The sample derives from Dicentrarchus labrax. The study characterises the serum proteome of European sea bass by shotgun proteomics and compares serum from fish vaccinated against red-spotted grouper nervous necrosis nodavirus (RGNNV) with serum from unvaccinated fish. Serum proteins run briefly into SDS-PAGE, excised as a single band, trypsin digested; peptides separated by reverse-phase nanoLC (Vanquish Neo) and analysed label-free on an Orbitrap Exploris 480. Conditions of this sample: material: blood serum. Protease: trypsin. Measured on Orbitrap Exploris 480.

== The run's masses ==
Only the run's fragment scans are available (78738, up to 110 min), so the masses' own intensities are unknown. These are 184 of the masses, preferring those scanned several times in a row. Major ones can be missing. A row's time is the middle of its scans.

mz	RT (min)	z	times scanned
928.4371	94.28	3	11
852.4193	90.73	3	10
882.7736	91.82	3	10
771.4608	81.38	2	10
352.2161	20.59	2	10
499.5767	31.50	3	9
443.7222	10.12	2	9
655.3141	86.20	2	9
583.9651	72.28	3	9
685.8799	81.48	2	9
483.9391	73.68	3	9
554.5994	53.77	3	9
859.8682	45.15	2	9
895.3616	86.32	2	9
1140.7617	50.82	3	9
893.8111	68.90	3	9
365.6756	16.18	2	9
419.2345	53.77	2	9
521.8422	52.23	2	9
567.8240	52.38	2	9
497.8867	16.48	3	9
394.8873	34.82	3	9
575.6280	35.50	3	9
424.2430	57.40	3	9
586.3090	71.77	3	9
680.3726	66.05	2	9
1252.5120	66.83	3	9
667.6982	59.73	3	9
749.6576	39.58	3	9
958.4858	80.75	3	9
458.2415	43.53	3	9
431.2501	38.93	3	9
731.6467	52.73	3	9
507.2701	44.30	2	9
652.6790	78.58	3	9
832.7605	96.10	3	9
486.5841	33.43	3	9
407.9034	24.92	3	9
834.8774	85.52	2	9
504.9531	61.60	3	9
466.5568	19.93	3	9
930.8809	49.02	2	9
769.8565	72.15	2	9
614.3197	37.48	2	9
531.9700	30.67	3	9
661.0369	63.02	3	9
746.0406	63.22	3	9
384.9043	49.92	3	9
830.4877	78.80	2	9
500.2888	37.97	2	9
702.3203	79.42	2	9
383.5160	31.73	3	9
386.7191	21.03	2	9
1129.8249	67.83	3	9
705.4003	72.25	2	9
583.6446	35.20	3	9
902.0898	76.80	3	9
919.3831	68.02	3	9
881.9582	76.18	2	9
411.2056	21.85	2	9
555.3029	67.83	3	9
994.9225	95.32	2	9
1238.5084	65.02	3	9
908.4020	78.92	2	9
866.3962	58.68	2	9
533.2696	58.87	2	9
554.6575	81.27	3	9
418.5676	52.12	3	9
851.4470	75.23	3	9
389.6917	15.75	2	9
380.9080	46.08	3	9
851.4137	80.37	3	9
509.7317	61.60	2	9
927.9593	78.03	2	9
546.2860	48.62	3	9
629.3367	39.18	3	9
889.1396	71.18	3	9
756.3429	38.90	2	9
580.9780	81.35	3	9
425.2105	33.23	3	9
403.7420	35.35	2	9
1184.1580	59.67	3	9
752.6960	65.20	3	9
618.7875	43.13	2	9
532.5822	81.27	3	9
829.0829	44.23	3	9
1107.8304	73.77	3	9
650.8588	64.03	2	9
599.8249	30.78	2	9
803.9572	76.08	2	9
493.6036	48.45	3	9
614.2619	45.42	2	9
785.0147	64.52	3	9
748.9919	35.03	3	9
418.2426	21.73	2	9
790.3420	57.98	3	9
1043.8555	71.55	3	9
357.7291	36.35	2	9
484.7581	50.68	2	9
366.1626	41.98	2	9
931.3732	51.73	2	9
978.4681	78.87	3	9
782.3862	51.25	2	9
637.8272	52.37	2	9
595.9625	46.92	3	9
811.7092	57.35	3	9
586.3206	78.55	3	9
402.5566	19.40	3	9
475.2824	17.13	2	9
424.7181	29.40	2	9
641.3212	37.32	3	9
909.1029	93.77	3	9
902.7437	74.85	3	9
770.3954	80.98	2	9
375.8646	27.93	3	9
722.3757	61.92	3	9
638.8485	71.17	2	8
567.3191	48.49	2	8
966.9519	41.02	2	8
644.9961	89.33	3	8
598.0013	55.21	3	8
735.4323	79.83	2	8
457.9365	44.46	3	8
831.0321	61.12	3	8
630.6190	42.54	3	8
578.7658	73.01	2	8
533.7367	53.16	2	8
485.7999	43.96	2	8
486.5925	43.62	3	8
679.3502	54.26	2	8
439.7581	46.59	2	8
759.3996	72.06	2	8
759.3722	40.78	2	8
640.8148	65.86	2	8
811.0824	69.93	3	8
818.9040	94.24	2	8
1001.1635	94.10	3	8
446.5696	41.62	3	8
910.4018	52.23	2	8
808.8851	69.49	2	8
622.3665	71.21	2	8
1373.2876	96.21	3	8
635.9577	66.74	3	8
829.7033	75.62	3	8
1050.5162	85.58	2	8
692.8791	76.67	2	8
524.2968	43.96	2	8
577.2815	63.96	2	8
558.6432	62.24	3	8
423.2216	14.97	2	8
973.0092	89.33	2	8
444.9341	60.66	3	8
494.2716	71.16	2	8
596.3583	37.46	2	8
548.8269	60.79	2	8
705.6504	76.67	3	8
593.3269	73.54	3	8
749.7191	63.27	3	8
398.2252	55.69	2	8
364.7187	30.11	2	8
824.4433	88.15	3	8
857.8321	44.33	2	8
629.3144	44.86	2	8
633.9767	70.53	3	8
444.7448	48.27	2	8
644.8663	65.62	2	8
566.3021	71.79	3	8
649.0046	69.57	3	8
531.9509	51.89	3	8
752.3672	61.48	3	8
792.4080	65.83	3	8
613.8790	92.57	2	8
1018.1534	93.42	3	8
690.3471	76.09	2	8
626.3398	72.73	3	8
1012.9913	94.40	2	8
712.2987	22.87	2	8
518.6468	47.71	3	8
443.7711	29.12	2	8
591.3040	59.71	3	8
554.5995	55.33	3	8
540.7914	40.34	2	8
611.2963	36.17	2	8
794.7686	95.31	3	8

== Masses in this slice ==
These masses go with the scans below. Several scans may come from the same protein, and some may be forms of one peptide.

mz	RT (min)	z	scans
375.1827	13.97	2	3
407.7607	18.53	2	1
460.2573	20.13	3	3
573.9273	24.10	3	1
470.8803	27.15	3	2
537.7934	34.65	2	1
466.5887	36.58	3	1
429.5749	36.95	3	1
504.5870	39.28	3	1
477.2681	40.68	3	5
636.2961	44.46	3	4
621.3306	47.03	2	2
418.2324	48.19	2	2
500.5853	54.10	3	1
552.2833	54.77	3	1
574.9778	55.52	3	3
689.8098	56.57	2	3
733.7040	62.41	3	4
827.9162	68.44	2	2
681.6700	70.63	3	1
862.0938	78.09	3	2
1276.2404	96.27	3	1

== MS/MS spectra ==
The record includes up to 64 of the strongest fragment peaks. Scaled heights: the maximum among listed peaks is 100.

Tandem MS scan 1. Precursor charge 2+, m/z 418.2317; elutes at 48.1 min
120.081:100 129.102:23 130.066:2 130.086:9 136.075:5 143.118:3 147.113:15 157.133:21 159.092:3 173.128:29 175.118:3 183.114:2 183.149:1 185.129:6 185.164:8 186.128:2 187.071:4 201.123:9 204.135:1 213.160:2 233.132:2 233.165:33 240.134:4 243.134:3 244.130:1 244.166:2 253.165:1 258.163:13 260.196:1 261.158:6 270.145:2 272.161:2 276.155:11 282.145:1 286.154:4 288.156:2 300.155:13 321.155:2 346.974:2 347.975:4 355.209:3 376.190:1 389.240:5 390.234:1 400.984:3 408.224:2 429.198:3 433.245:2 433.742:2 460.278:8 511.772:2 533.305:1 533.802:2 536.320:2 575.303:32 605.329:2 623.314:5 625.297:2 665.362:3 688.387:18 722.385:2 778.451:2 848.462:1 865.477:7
Candidate peptides:
1) FLDALEK 85%
2) LFDAELK 10%
Another sequence also explains some of the peaks.
Source protein: Clusterin (clu, A0A8C4DXL4)
Peak annotations under the best match:
mz,ion
120.08,imm. F
233.17,a2
575.30,y5
129.10,y1-H2O
157.13,internal AL-CO
688.39,y6
147.11,y1
300.16,internal LDA
276.16,y2
130.09,y1-NH3
460.28,y4
261.16,b2
185.13,internal AL
389.24,y3
187.07,internal DA
243.13,internal LE
429.20,internal DALE
288.16,y5^2
376.19,b3

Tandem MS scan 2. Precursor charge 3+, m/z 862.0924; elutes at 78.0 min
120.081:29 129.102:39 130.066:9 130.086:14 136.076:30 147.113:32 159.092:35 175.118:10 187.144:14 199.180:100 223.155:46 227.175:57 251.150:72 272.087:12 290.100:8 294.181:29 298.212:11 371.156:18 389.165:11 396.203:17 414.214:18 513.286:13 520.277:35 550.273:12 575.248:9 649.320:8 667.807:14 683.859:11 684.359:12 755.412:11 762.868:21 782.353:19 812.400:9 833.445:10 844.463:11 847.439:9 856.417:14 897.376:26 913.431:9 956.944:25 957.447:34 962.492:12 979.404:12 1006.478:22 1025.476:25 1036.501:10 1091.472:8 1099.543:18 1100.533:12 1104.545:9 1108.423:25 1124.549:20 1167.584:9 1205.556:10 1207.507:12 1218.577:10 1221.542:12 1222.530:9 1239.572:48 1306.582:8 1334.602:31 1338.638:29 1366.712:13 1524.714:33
Candidate peptides:
1) HLYVLEFSDNPGIHEALEPEFK 99%
Source protein: Carboxypeptidase E (cpn1, A0A8C4DKV8)
Peak annotations:
mz,ion
251.15,b2
223.16,a2
129.10,y1-H2O
520.28,y4
147.11,y1
136.08,imm. Y
294.18,y2
120.08,imm. F
414.21,b3
1099.54,y9
396.20,b3-H2O
856.42,parent-NH3^3
130.09,y1-NH3
1366.71,y12
513.29,b4
962.49,y8
550.27,y9^2
684.36,y12^2 13C
683.86,y12^2
755.41,b6
833.45,y7
1218.58,b10
1036.50,y18^2
1167.58,y20^2
1104.55,b9
649.32,y5

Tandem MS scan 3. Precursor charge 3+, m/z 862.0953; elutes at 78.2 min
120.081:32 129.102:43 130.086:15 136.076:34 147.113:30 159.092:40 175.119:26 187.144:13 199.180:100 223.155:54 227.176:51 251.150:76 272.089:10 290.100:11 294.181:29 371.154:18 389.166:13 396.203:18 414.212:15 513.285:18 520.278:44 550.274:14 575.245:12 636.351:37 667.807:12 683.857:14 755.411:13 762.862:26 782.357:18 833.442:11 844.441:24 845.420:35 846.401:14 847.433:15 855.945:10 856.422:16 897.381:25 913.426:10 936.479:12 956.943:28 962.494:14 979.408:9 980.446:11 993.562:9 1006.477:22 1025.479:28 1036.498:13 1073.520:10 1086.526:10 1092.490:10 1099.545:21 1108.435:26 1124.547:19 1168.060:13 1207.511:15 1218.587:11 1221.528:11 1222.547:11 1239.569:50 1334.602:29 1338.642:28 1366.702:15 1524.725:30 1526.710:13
Same precursor as scan 2 and at about the same time. The peaks in common include that scan's y4, y7, y8, y9, y9^2, y12, y12^2 and y18^2.
Candidate peptides:
1) HLYVLEFSDNPGIHEALEPEFK 99%
Source protein: Carboxypeptidase E (cpn1, A0A8C4DKV8)
Peak annotations:
mz,ion
251.15,b2
223.16,a2
520.28,y4
129.10,y1-H2O
136.08,imm. Y
120.08,imm. F
147.11,y1
294.18,y2
1099.55,y9
513.29,b4
396.20,b3-H2O
856.42,parent-NH3^3
1366.70,y12
414.21,b3
130.09,y1-NH3
550.27,y9^2
962.49,y8
683.86,y12^2
1036.50,y18^2
755.41,b6
833.44,y7
1218.59,b10
1086.53,b9-H2O

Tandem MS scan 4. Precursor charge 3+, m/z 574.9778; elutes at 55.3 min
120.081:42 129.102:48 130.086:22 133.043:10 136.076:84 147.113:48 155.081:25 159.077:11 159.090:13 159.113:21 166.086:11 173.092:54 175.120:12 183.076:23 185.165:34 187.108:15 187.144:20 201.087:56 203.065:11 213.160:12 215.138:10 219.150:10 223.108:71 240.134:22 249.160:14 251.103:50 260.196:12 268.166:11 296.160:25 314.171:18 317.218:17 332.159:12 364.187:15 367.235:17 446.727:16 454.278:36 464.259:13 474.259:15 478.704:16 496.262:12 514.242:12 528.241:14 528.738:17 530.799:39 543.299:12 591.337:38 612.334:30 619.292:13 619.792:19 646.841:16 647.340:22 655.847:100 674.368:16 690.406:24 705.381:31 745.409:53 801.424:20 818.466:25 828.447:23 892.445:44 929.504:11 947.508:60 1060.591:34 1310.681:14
Candidate peptides:
1) EALVSYLEQVHHGIK 99%
Source protein: Carboxypeptidase E (cpn1, A0A8C4DKV8)
Peak annotations:
mz,ion
655.85,y11^2
136.08,imm. Y
223.11,internal SY-CO
947.51,y8
201.09,b2
173.09,a2
251.10,internal SY
147.11,y1
129.10,y1-H2O
530.80,y9^2
591.34,y5
454.28,y4
1060.59,y9
185.17,internal LV-CO
705.38,y12^2
612.33,y10^2
818.47,y7
296.16,b3-H2O
690.41,y6
183.08,b2-H2O
647.34,y11-H2O^2 13C
130.09,y1-NH3
159.11,y3^2
314.17,b3
317.22,y3
646.84,y11-H2O^2
364.19,internal SYL
187.11,internal VS
474.26,y8^2
1310.68,y11
260.20,y2
213.16,internal LV
929.50,y8-H2O

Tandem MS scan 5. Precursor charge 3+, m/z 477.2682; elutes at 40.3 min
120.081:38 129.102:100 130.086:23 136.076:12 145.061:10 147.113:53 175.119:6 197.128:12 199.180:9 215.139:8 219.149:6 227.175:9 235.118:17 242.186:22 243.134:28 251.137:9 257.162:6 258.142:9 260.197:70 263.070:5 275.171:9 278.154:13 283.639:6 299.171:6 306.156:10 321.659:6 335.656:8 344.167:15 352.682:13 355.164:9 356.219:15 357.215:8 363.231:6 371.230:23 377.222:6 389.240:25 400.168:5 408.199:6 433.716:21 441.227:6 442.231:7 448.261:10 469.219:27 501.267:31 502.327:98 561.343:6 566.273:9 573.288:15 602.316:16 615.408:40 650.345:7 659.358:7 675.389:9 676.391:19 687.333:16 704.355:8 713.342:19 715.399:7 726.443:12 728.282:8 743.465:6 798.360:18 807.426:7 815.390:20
Candidate peptides:
1) LKDSENQILELK 75%
Peak annotations:
mz,ion
129.10,y1-H2O
502.33,y4
260.20,y2
147.11,y1
615.41,y5
243.13,internal LE
389.24,y3
371.23,y3-H2O
130.09,y1-NH3
242.19,b2
815.39,b7
798.36,b7-NH3
687.33,b6
573.29,b5
344.17,b6^2
356.22,internal ILE
726.44,y6-NH3
227.18,internal IL
199.18,internal IL-CO
215.14,internal LE-CO
357.22,b3
335.66,b6-NH3^2
650.35,y11-NH3^2
715.40,parent^2
408.20,b7^2
743.47,y6
363.23,y6-H2O^2

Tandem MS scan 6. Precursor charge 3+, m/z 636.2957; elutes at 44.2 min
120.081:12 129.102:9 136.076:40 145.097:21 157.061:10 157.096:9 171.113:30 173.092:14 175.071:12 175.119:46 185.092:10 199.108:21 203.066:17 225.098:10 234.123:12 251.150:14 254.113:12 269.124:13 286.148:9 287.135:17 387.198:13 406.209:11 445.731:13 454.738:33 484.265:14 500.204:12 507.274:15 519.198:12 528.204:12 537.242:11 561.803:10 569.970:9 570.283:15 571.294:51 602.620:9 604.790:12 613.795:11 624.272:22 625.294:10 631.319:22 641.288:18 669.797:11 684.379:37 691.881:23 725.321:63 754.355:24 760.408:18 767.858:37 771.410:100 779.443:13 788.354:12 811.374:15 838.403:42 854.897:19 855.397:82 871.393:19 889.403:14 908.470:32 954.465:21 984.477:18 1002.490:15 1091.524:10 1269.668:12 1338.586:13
Candidate peptides:
1) TPSSPVSC[Carbamidomethyl]HVTGFYPDR 99%
Source protein: MHC class I antigen (K9J904)
Peak annotations:
mz,ion
855.40,y7
175.12,y1
136.08,imm. Y
767.86,y13^2
171.11,a2
754.36,y6
954.47,y8
199.11,b2
854.90,y15^2
811.37,y14^2
387.20,y3
1338.59,y11
120.08,imm. F
669.80,y11^2
1091.52,y9

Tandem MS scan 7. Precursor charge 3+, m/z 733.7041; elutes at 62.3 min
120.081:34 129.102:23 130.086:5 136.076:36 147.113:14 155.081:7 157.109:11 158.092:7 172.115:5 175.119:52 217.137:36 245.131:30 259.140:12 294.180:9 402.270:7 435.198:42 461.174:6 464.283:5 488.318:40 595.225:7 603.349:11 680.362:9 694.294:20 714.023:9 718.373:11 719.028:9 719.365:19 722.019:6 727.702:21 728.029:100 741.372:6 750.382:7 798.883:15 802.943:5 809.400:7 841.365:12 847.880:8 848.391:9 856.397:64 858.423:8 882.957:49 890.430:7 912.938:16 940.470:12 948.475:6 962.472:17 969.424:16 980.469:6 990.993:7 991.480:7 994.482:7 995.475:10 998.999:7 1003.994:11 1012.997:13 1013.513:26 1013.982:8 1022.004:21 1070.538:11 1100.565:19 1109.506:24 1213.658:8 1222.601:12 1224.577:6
Candidate peptides:
1) RYDC[Carbamidomethyl]VFQLSGVRDDIVTR 99%
Source protein: MHC class I antigen (K9J904)
Peak annotations:
mz,ion
728.03,parent-NH3^3
856.40,b14^2
175.12,y1
882.96,y15^2
435.20,b3
488.32,y4
136.08,imm. Y
120.08,imm. F
727.70,parent-H2O^3
1022.00,y17^2
694.29,b5
1100.57,y10-NH3
962.47,b16^2
912.94,b15^2
969.42,b7
798.88,b13^2
1013.00,b17^2
940.47,y16^2
841.37,b6
259.14,y2-NH3
157.11,y1-H2O
603.35,y5
1003.99,b17-H2O^2
718.37,y6
1213.66,y11-NH3
847.88,b14-NH3^2
158.09,y1-NH3
595.23,b4
741.37,b12^2
802.94,y14^2
Further peaks fit a co-eluting peptide: MLIDGQEYDGVVK (2+), giving y1 147.11, b2 245.13, y4 402.27, y6 680.36, y7 809.40, y9 994.48, y10 1109.51, y11 1222.60

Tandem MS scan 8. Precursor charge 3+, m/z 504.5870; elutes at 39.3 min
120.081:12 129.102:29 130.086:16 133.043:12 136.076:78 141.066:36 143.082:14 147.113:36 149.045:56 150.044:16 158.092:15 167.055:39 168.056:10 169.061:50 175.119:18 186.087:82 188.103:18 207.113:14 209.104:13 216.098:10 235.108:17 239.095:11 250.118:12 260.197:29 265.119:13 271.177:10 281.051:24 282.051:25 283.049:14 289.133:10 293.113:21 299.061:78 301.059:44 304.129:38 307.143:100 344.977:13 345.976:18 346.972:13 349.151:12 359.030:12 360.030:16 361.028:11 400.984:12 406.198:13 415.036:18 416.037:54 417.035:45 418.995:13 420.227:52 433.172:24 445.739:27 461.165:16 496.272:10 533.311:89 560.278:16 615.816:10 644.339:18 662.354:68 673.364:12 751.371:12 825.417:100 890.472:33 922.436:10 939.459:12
Candidate peptides:
1) NTYAATPDDKIFR 90%
Source protein: Carboxypeptidase E (cpn1, A0A8C4DKV8)
Peak annotations:
mz,ion
136.08,imm. Y
890.47,y7
445.74,y7^2
433.17,b4-NH3
188.10,a2
175.12,y1
158.09,y1-NH3
120.08,imm. F
216.10,b2

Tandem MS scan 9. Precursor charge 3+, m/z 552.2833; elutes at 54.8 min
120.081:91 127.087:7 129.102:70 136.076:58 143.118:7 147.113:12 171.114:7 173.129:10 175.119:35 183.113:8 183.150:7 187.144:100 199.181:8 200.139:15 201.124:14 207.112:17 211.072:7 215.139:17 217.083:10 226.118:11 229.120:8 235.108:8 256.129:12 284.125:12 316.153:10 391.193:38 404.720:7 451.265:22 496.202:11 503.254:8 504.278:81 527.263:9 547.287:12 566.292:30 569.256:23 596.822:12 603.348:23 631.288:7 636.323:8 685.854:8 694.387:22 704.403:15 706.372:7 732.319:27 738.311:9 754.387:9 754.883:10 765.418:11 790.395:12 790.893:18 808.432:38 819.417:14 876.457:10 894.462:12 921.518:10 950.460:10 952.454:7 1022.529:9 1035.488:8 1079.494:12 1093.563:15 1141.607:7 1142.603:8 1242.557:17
Candidate peptides:
1) FSEVVAQEALDRYK 99%
Source protein: Clusterin (clu, A0A8C4DXL4)
Peak annotations:
mz,ion
120.08,imm. F
129.10,y1-H2O
136.08,imm. Y
694.39,y5
207.11,a2
1093.56,y9
147.11,y1
894.46,y7
547.29,y9^2
596.82,y10^2
765.42,y6
316.15,internal SEV
754.88,b13^2
876.46,y7-H2O
754.39,y13^2
1022.53,y8
503.25,y8-NH3^2
235.11,b2
Further peaks fit a co-eluting peptide: TIAKYEMDTVLSER (3+), giving y1 175.12, b2 215.14, y3 391.19, y4 504.28, y5 603.35, y7 819.42, y8 950.46

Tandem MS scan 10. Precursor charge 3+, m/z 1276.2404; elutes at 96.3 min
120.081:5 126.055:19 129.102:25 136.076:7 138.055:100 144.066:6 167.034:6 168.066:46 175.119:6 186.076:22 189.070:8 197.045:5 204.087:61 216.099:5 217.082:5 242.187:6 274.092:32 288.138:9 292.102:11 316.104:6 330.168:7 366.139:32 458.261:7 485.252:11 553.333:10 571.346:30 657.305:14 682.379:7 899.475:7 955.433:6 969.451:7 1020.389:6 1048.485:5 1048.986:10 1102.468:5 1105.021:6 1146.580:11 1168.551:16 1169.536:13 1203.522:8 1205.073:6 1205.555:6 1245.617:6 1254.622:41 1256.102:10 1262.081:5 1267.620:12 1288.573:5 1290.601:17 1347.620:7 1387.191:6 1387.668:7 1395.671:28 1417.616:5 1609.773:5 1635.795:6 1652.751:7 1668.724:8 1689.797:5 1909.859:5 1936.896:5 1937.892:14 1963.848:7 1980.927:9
Candidate peptides:
1) GMVYDENNNPIGNAEISVAGINHDVTC[Carbamidomethyl]GLDGDYFR 99%
Source protein: Carboxypeptidase E (cpn1, A0A8C4DKV8)
Peak annotations:
mz,ion
1395.67,y26^2
1290.60,y24^2
657.31,y5
1169.54,y21^2
485.25,y3
1048.99,y19^2 13C
288.14,b3
189.07,b2
1203.52,y10
1668.72,y14
136.08,imm. Y
330.17,internal EIS
1205.56,b23^2
955.43,y17^2
1020.39,b9-NH3
175.12,y1
1205.07,y22^2
1105.02,y20^2
1102.47,y9
1048.49,y19^2
1909.86,y17
1262.08,y23^2
1417.62,y12
120.08,imm. F

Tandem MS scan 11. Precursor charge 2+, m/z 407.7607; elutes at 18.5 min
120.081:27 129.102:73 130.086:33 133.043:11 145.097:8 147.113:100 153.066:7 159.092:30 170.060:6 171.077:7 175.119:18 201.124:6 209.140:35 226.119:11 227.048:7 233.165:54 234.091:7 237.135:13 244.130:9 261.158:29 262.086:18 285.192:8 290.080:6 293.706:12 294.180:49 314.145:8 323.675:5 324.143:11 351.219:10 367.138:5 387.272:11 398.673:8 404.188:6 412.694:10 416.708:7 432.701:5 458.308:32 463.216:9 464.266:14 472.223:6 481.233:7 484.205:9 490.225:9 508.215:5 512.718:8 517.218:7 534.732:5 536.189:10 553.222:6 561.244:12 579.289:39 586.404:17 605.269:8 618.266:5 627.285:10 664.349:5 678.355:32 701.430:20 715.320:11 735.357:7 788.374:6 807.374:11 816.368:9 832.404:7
Candidate peptides:
1) LDKAVIR 90%
Source protein: MHC class I antigen (K9J904)
Peak annotations:
mz,ion
458.31,y4
701.43,y6
175.12,y1
586.40,y5
293.71,y5^2
387.27,y3
351.22,y6^2
285.19,y5-NH3^2
201.12,a2

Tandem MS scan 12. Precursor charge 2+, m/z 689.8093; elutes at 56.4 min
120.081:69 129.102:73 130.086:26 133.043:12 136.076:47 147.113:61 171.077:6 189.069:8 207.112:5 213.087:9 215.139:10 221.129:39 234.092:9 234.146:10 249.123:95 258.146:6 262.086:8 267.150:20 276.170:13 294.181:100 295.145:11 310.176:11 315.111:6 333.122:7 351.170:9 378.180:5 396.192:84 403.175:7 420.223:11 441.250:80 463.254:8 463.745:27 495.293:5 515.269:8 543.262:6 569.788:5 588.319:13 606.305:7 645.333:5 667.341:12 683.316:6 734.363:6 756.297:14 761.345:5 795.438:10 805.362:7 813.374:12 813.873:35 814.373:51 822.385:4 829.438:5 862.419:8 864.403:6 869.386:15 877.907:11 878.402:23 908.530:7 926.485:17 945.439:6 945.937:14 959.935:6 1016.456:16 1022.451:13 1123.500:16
Candidate peptides:
1) FSQFLC[Carbamidomethyl]EEYR 90%
Source protein: Carboxypeptidase E (cpn1, A0A8C4DKV8)
Peak annotations:
mz,ion
120.08,imm. F
136.08,imm. Y
1016.46,y7
869.39,y6
756.30,y5
133.04,imm. C(cam)
207.11,a2

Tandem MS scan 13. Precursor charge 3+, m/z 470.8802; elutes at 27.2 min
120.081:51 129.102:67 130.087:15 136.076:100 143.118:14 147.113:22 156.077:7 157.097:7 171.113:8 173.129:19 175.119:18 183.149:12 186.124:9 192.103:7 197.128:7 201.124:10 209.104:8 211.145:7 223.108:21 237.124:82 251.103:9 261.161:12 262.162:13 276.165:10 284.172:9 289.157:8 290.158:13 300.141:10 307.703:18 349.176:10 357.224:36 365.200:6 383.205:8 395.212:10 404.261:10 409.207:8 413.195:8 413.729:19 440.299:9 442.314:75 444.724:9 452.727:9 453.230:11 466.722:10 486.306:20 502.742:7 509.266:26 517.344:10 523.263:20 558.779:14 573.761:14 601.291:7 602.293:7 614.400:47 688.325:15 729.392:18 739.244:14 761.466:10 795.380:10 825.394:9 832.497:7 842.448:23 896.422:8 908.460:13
Candidate peptides:
1) TYSYAHSWMHK 99%
Source protein: Carboxypeptidase E (cpn1, A0A8C4DKV8)
Peak annotations:
mz,ion
136.08,imm. Y
237.12,a2
129.10,y1-H2O
147.11,y1
688.33,y5
130.09,y1-NH3
573.76,y9^2
284.17,y2
413.20,y6^2
896.42,y7
601.29,y4

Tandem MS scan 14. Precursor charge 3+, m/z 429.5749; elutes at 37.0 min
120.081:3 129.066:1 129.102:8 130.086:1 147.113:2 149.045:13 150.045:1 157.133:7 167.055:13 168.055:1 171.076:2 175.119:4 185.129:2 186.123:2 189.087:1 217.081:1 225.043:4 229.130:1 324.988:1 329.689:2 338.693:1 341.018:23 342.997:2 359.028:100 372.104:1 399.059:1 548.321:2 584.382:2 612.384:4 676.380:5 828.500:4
Candidate peptides:
1) TDGGKPFPQLVK 90%
Source protein: Fructose-bisphosphate aldolase (LOC127355783, A0A8C4F7V1)
Peak annotations:
mz,ion
129.10,y1-H2O
828.50,y7
120.08,imm. F
584.38,y5
147.11,y1
217.08,b2
189.09,a2
130.09,y1-NH3

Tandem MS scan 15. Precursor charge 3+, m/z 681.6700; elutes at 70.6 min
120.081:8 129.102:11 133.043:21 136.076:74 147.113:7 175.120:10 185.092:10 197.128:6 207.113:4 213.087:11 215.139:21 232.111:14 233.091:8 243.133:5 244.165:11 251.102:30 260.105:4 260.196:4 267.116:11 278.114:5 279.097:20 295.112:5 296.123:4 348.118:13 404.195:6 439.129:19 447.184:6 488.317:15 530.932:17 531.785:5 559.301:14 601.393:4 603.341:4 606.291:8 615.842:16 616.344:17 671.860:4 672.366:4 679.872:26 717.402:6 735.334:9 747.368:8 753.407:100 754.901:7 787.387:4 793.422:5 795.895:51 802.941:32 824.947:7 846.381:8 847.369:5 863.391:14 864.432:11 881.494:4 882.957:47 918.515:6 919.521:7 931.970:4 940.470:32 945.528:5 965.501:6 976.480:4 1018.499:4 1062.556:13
Relative to scan 7, the neutral mass is about 156.10 Da lighter. Recurring here: scan 7's y1, y4, y5, y14^2, y15^2 and y16^2. Moved by the same mass: that scan's b3 to 279.10 (b2 here), b4 to 439.13 (b3 here).
Candidate peptides:
1) YDC[Carbamidomethyl]VFQLSGVRDDIVTR 99%
Source protein: MHC class I antigen (K9J904)
Peak annotations:
mz,ion
753.41,y13^2
136.08,imm. Y
882.96,y15^2
940.47,y16^2
802.94,y14^2
251.10,a2
679.87,y12^2
133.04,imm. C(cam)
279.10,b2
439.13,b3
616.34,y11^2 13C
615.84,y11^2
488.32,y4
232.11,internal C[Carbamidomethyl]V-CO
559.30,y10^2
175.12,y1
120.08,imm. F
260.11,internal C[Carbamidomethyl]V
603.34,y5
Further peaks fit a co-eluting peptide: MYYNVEYTIQETTC[Carbamidomethyl]PK (3+), giving y1 147.11, y2 244.17, b2 295.11, y3 404.20, y5 606.29, y6 735.33, y7 863.39, y8 976.48

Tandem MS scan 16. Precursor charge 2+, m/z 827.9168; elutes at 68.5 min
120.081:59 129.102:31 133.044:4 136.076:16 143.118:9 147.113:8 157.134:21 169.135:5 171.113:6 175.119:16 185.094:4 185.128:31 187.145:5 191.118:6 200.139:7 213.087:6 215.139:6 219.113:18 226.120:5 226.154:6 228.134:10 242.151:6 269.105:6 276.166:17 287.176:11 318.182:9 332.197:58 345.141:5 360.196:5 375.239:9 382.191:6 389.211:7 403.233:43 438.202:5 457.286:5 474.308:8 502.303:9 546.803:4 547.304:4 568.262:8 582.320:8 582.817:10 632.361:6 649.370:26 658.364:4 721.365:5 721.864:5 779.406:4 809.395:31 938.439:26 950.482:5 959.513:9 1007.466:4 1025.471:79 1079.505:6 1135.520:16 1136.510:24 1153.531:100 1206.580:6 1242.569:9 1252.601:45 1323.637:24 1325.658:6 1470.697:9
Candidate peptides:
1) ALFAVQSEC[Carbamidomethyl]PYITR 99%
Source protein: Carboxypeptidase E (cpn1, A0A8C4DKV8)
Peak annotations:
mz,ion
1153.53,y9
1025.47,y8
120.08,imm. F
332.20,b3
1252.60,y10
403.23,b4
185.13,b2
809.40,y6
649.37,y5
938.44,y7
1323.64,y11
1136.51,y9-NH3
157.13,a2
219.11,internal FA
276.17,y2
136.08,imm. Y
1135.52,y9-H2O
175.12,y1
228.13,internal VQ
375.24,a4
143.12,internal AV-CO
502.30,b5
318.18,internal FAV
1470.70,y12
474.31,a5
568.26,y9-H2O^2
200.14,internal VQ-CO
171.11,internal AV
215.14,internal IT
191.12,internal FA-CO
187.15,internal IT-CO
345.14,internal QSE
1007.47,y8-H2O
133.04,imm. C(cam)

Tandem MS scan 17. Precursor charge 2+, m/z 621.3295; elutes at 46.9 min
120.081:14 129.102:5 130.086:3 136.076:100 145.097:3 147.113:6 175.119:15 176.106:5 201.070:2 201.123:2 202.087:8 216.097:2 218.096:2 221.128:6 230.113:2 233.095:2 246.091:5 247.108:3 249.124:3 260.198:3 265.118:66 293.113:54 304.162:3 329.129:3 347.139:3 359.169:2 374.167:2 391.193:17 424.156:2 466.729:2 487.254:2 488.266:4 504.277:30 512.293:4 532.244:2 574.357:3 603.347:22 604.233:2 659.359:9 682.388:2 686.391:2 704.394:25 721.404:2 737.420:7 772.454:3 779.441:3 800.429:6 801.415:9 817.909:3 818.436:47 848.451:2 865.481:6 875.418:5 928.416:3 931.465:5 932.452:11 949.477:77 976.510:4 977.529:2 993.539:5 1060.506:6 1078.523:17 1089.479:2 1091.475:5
Candidate peptides:
1) FTQQYNSLLK 99%
Source protein: Clusterin (clu, A0A8C4DXL4)
Peak annotations:
mz,ion
136.08,imm. Y
1078.52,b9-NH3
120.08,imm. F
737.42,y6
221.13,a2
147.11,y1
865.48,y7
129.10,y1-H2O
993.54,y8
976.51,y8-NH3
488.27,y8-H2O^2
574.36,y5
130.09,y1-NH3
260.20,y2
249.12,b2
848.45,y7-NH3
359.17,b3-H2O
Further peaks fit a co-eluting peptide: YEMDTVLSER (2+), giving y1 175.12, b2 293.11, y2 304.16, y3 391.19, b3 424.16, y4 504.28, y5 603.35, y6 704.39

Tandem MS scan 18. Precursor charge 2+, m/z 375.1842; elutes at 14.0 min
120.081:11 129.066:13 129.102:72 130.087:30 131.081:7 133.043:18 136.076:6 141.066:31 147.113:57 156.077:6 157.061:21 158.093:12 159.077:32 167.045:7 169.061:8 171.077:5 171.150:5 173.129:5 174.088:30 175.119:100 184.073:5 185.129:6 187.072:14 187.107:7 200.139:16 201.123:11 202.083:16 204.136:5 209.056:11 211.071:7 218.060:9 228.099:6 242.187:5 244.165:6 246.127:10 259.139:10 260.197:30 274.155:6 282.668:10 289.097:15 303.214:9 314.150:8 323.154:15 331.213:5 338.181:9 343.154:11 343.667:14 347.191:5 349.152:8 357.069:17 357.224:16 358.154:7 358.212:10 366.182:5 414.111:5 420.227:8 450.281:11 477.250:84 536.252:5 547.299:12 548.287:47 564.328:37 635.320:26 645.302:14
Candidate peptides:
1) NSAGC[Carbamidomethyl]LK 99%
Source protein: Clusterin (clu, A0A8C4DXL4)
Peak annotations:
mz,ion
477.25,y4
129.10,y1-H2O
147.11,y1
548.29,y5
260.20,y2
174.09,a2
130.09,y1-NH3
635.32,y6
133.04,imm. C(cam)
202.08,b2
289.10,internal AGC[Carbamidomethyl]
420.23,y3
184.07,b2-H2O
366.18,parent-H2O^2
242.19,y2-H2O

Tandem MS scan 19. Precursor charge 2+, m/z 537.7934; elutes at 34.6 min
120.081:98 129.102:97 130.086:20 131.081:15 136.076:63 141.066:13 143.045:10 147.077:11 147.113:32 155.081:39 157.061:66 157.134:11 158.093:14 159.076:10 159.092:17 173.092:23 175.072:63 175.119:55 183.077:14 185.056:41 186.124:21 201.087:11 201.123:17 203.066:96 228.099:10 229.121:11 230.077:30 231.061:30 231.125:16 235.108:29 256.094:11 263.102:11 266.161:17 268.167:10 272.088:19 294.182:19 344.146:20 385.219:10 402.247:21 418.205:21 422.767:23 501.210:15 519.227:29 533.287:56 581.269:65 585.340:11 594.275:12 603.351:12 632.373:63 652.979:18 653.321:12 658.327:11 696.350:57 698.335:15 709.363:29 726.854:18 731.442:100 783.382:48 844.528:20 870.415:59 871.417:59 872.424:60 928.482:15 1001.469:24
Candidate peptides:
1) DDIVTRLDK 99%
Source protein: MHC class I antigen (K9J904)
Peak annotations:
mz,ion
731.44,y6
129.10,y1-H2O
203.07,a2
632.37,y5
147.11,y1
231.06,b2
422.77,y7^2
130.09,y1-NH3
344.15,b3
844.53,y7
928.48,b8
385.22,internal RLD
Further peaks fit a co-eluting peptide: SDSSYMNIR (2+), giving y1 175.12, y3 402.25, y4 533.29, y5 696.35, y6 783.38, y7 870.42

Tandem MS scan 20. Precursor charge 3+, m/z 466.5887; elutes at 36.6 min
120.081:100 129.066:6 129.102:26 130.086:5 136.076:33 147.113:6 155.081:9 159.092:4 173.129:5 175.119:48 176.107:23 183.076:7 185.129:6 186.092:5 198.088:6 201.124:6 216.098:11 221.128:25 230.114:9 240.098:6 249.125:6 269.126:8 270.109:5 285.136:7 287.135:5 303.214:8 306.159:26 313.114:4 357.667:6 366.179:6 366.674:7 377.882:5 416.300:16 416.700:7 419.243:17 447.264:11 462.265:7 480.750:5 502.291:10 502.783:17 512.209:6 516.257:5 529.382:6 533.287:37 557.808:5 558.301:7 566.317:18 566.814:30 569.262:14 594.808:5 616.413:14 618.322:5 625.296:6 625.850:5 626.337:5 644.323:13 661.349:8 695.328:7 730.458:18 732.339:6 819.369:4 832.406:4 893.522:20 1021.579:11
Relative to scan 17, the neutral mass is about 156.10 Da heavier. The peaks in common include that scan's b2. Shifted by that mass: that scan's y1 to 303.21 (y2 here), y2 to 416.30 (y3 here), y5 to 730.46 (y6 here), y6 to 893.52 (y7 here), y7 to 1021.58 (y8 here).
Candidate peptides:
1) FTQQYNSLLKR 99%
Source protein: Clusterin (clu, A0A8C4DXL4)
Peak annotations:
mz,ion
120.08,imm. F
175.12,y1
136.08,imm. Y
566.81,y9-NH3^2
221.13,a2
893.52,y7
730.46,y6
566.32,y9-H2O^2
502.78,y8-NH3^2
416.30,y3
616.41,y5
1021.58,y8
447.26,y7^2
502.29,y8-H2O^2
230.11,internal TQ
303.21,y2
529.38,y4
249.13,b2
201.12,internal SL
625.85,y10^2
173.13,internal SL-CO

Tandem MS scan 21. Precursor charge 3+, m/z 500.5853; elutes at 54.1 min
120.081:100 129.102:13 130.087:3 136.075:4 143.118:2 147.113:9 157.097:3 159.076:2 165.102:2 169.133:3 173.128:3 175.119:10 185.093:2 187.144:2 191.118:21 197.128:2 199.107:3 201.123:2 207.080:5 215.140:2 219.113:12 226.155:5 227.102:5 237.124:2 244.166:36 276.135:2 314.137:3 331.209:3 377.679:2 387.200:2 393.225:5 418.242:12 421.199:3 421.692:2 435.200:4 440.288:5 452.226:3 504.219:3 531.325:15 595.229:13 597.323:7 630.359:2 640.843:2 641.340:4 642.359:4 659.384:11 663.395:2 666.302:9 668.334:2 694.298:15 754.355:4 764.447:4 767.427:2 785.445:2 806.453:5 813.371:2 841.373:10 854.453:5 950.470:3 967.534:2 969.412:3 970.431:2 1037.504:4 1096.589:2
Relative to scan 7, the neutral mass is about 699.36 Da lighter. Recurring here: scan 7's b3, b4, b5, b6 and y1.
Candidate peptides:
1) RYDC[Carbamidomethyl]VFQLSGVR 99%
Source protein: MHC class I antigen (K9J904)
Peak annotations:
mz,ion
120.08,imm. F
694.30,b5
531.33,y5
129.10,internal GV-CO
595.23,b4
418.24,y4
659.38,y6
841.37,b6
175.12,y1
666.30,a5
806.45,y7
435.20,b3
642.36,y6-NH3
136.08,imm. Y
157.10,internal GV
173.13,internal LS-CO
331.21,y3
813.37,a6
276.14,internal FQ
201.12,internal LS

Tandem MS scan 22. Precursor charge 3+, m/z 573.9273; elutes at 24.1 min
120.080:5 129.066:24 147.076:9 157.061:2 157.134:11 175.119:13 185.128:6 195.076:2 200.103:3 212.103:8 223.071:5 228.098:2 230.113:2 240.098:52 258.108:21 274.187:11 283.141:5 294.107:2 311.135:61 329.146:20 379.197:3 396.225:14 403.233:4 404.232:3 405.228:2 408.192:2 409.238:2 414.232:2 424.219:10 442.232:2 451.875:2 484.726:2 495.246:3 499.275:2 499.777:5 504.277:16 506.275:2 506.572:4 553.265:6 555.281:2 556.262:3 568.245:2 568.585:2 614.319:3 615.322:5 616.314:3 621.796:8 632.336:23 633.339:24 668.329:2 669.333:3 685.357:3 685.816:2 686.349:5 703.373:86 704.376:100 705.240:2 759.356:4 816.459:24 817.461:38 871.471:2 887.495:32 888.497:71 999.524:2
Candidate peptides:
1) SDFQHHRYEDMVR 90%
Source protein: Carboxypeptidase E (cpn1, A0A8C4DKV8)
Peak annotations:
mz,ion
175.12,y1
274.19,y2
621.80,y9^2
553.27,y8^2
120.08,imm. F
506.57,y11^3
759.36,y11^2
685.82,y10^2
405.23,y3
568.25,parent-NH3^3

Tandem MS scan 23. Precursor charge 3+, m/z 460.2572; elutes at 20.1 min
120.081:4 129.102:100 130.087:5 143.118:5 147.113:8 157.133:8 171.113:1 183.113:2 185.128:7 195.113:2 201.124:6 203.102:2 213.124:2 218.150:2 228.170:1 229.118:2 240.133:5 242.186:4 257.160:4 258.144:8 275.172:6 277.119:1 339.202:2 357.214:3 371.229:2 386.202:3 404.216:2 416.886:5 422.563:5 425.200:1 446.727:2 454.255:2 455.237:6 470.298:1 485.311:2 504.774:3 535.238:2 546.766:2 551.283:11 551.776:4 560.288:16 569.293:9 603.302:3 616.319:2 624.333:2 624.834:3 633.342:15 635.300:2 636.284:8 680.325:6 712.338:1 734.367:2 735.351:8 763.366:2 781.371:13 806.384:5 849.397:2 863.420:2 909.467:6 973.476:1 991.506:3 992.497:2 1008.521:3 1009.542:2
Candidate peptides:
1) IAVSKMMMVLGAK 90%
Source protein: Chromodomain helicase DNA binding protein 4a (chd4a, A0A8C4I5K5)
Peak annotations:
mz,ion
129.10,y1-H2O
633.34,y12^2
258.14,y3-NH3
147.11,y1
157.13,a2
185.13,b2
201.12,y2-NH3
275.17,y3
130.09,y1-NH3
422.56,y12^3
257.16,y3-H2O
504.77,y9^2
624.83,y12-NH3^2
991.51,b9
371.23,b4
454.26,parent-H2O^3
446.73,b8^2
624.33,y12-H2O^2
218.15,y2
863.42,y8-NH3
470.30,y5-NH3

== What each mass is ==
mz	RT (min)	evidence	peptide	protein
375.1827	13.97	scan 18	NSAGC[Carbamidomethyl]LK	clu
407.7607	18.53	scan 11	LDKAVIR	MHC class I antigen (K9J904)
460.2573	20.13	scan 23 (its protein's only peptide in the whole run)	IAVSKMMMVLGAK	chd4a (rests on one peptide)
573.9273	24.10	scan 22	SDFQHHRYEDMVR	cpn1
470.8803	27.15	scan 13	TYSYAHSWMHK	cpn1
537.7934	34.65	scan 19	DDIVTRLDK	MHC class I antigen (K9J904)
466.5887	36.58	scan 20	FTQQYNSLLKR	clu
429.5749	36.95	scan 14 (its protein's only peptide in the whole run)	TDGGKPFPQLVK	Fructose-bisphosphate aldolase (A0A8C4F7V1) (rests on one peptide)
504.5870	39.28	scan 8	NTYAATPDDKIFR	cpn1
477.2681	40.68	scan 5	LKDSENQILELK (uncertain)	-
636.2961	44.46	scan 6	TPSSPVSC[Carbamidomethyl]HVTGFYPDR	MHC class I antigen (K9J904)
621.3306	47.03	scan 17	FTQQYNSLLK	clu
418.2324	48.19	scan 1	FLDALEK	clu
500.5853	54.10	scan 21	RYDC[Carbamidomethyl]VFQLSGVR	MHC class I antigen (K9J904)
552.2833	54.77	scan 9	FSEVVAQEALDRYK	clu
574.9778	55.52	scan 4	EALVSYLEQVHHGIK	cpn1
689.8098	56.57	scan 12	FSQFLC[Carbamidomethyl]EEYR	cpn1
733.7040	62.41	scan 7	RYDC[Carbamidomethyl]VFQLSGVRDDIVTR	MHC class I antigen (K9J904)
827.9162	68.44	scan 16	ALFAVQSEC[Carbamidomethyl]PYITR	cpn1
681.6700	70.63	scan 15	YDC[Carbamidomethyl]VFQLSGVRDDIVTR	MHC class I antigen (K9J904)
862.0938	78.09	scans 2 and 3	HLYVLEFSDNPGIHEALEPEFK	cpn1
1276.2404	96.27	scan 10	GMVYDENNNPIGNAEISVAGINHDVTC[Carbamidomethyl]GLDGDYFR	cpn1

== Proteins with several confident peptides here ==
- Scans 1, 9, 17, 18 and 20: 5 peptides of Clusterin (clu, A0A8C4DXL4). These scans cover residues 76-82, 299-305, 345-355 and 442-455 of its 462 residues.
- Scans 2, 3, 4, 8, 10, 12, 13, 16 and 22: 8 peptides of Carboxypeptidase E (cpn1, A0A8C4DKV8). These scans cover residues 25-51, 63-84, 103-112, 242-254, 259-269 and 331-380 of its 448 residues.
- Scans 6, 7, 11, 15, 19 and 21: 6 peptides of MHC class I antigen (K9J904). These scans cover residues 192-208 and 255-279 of its 288 residues.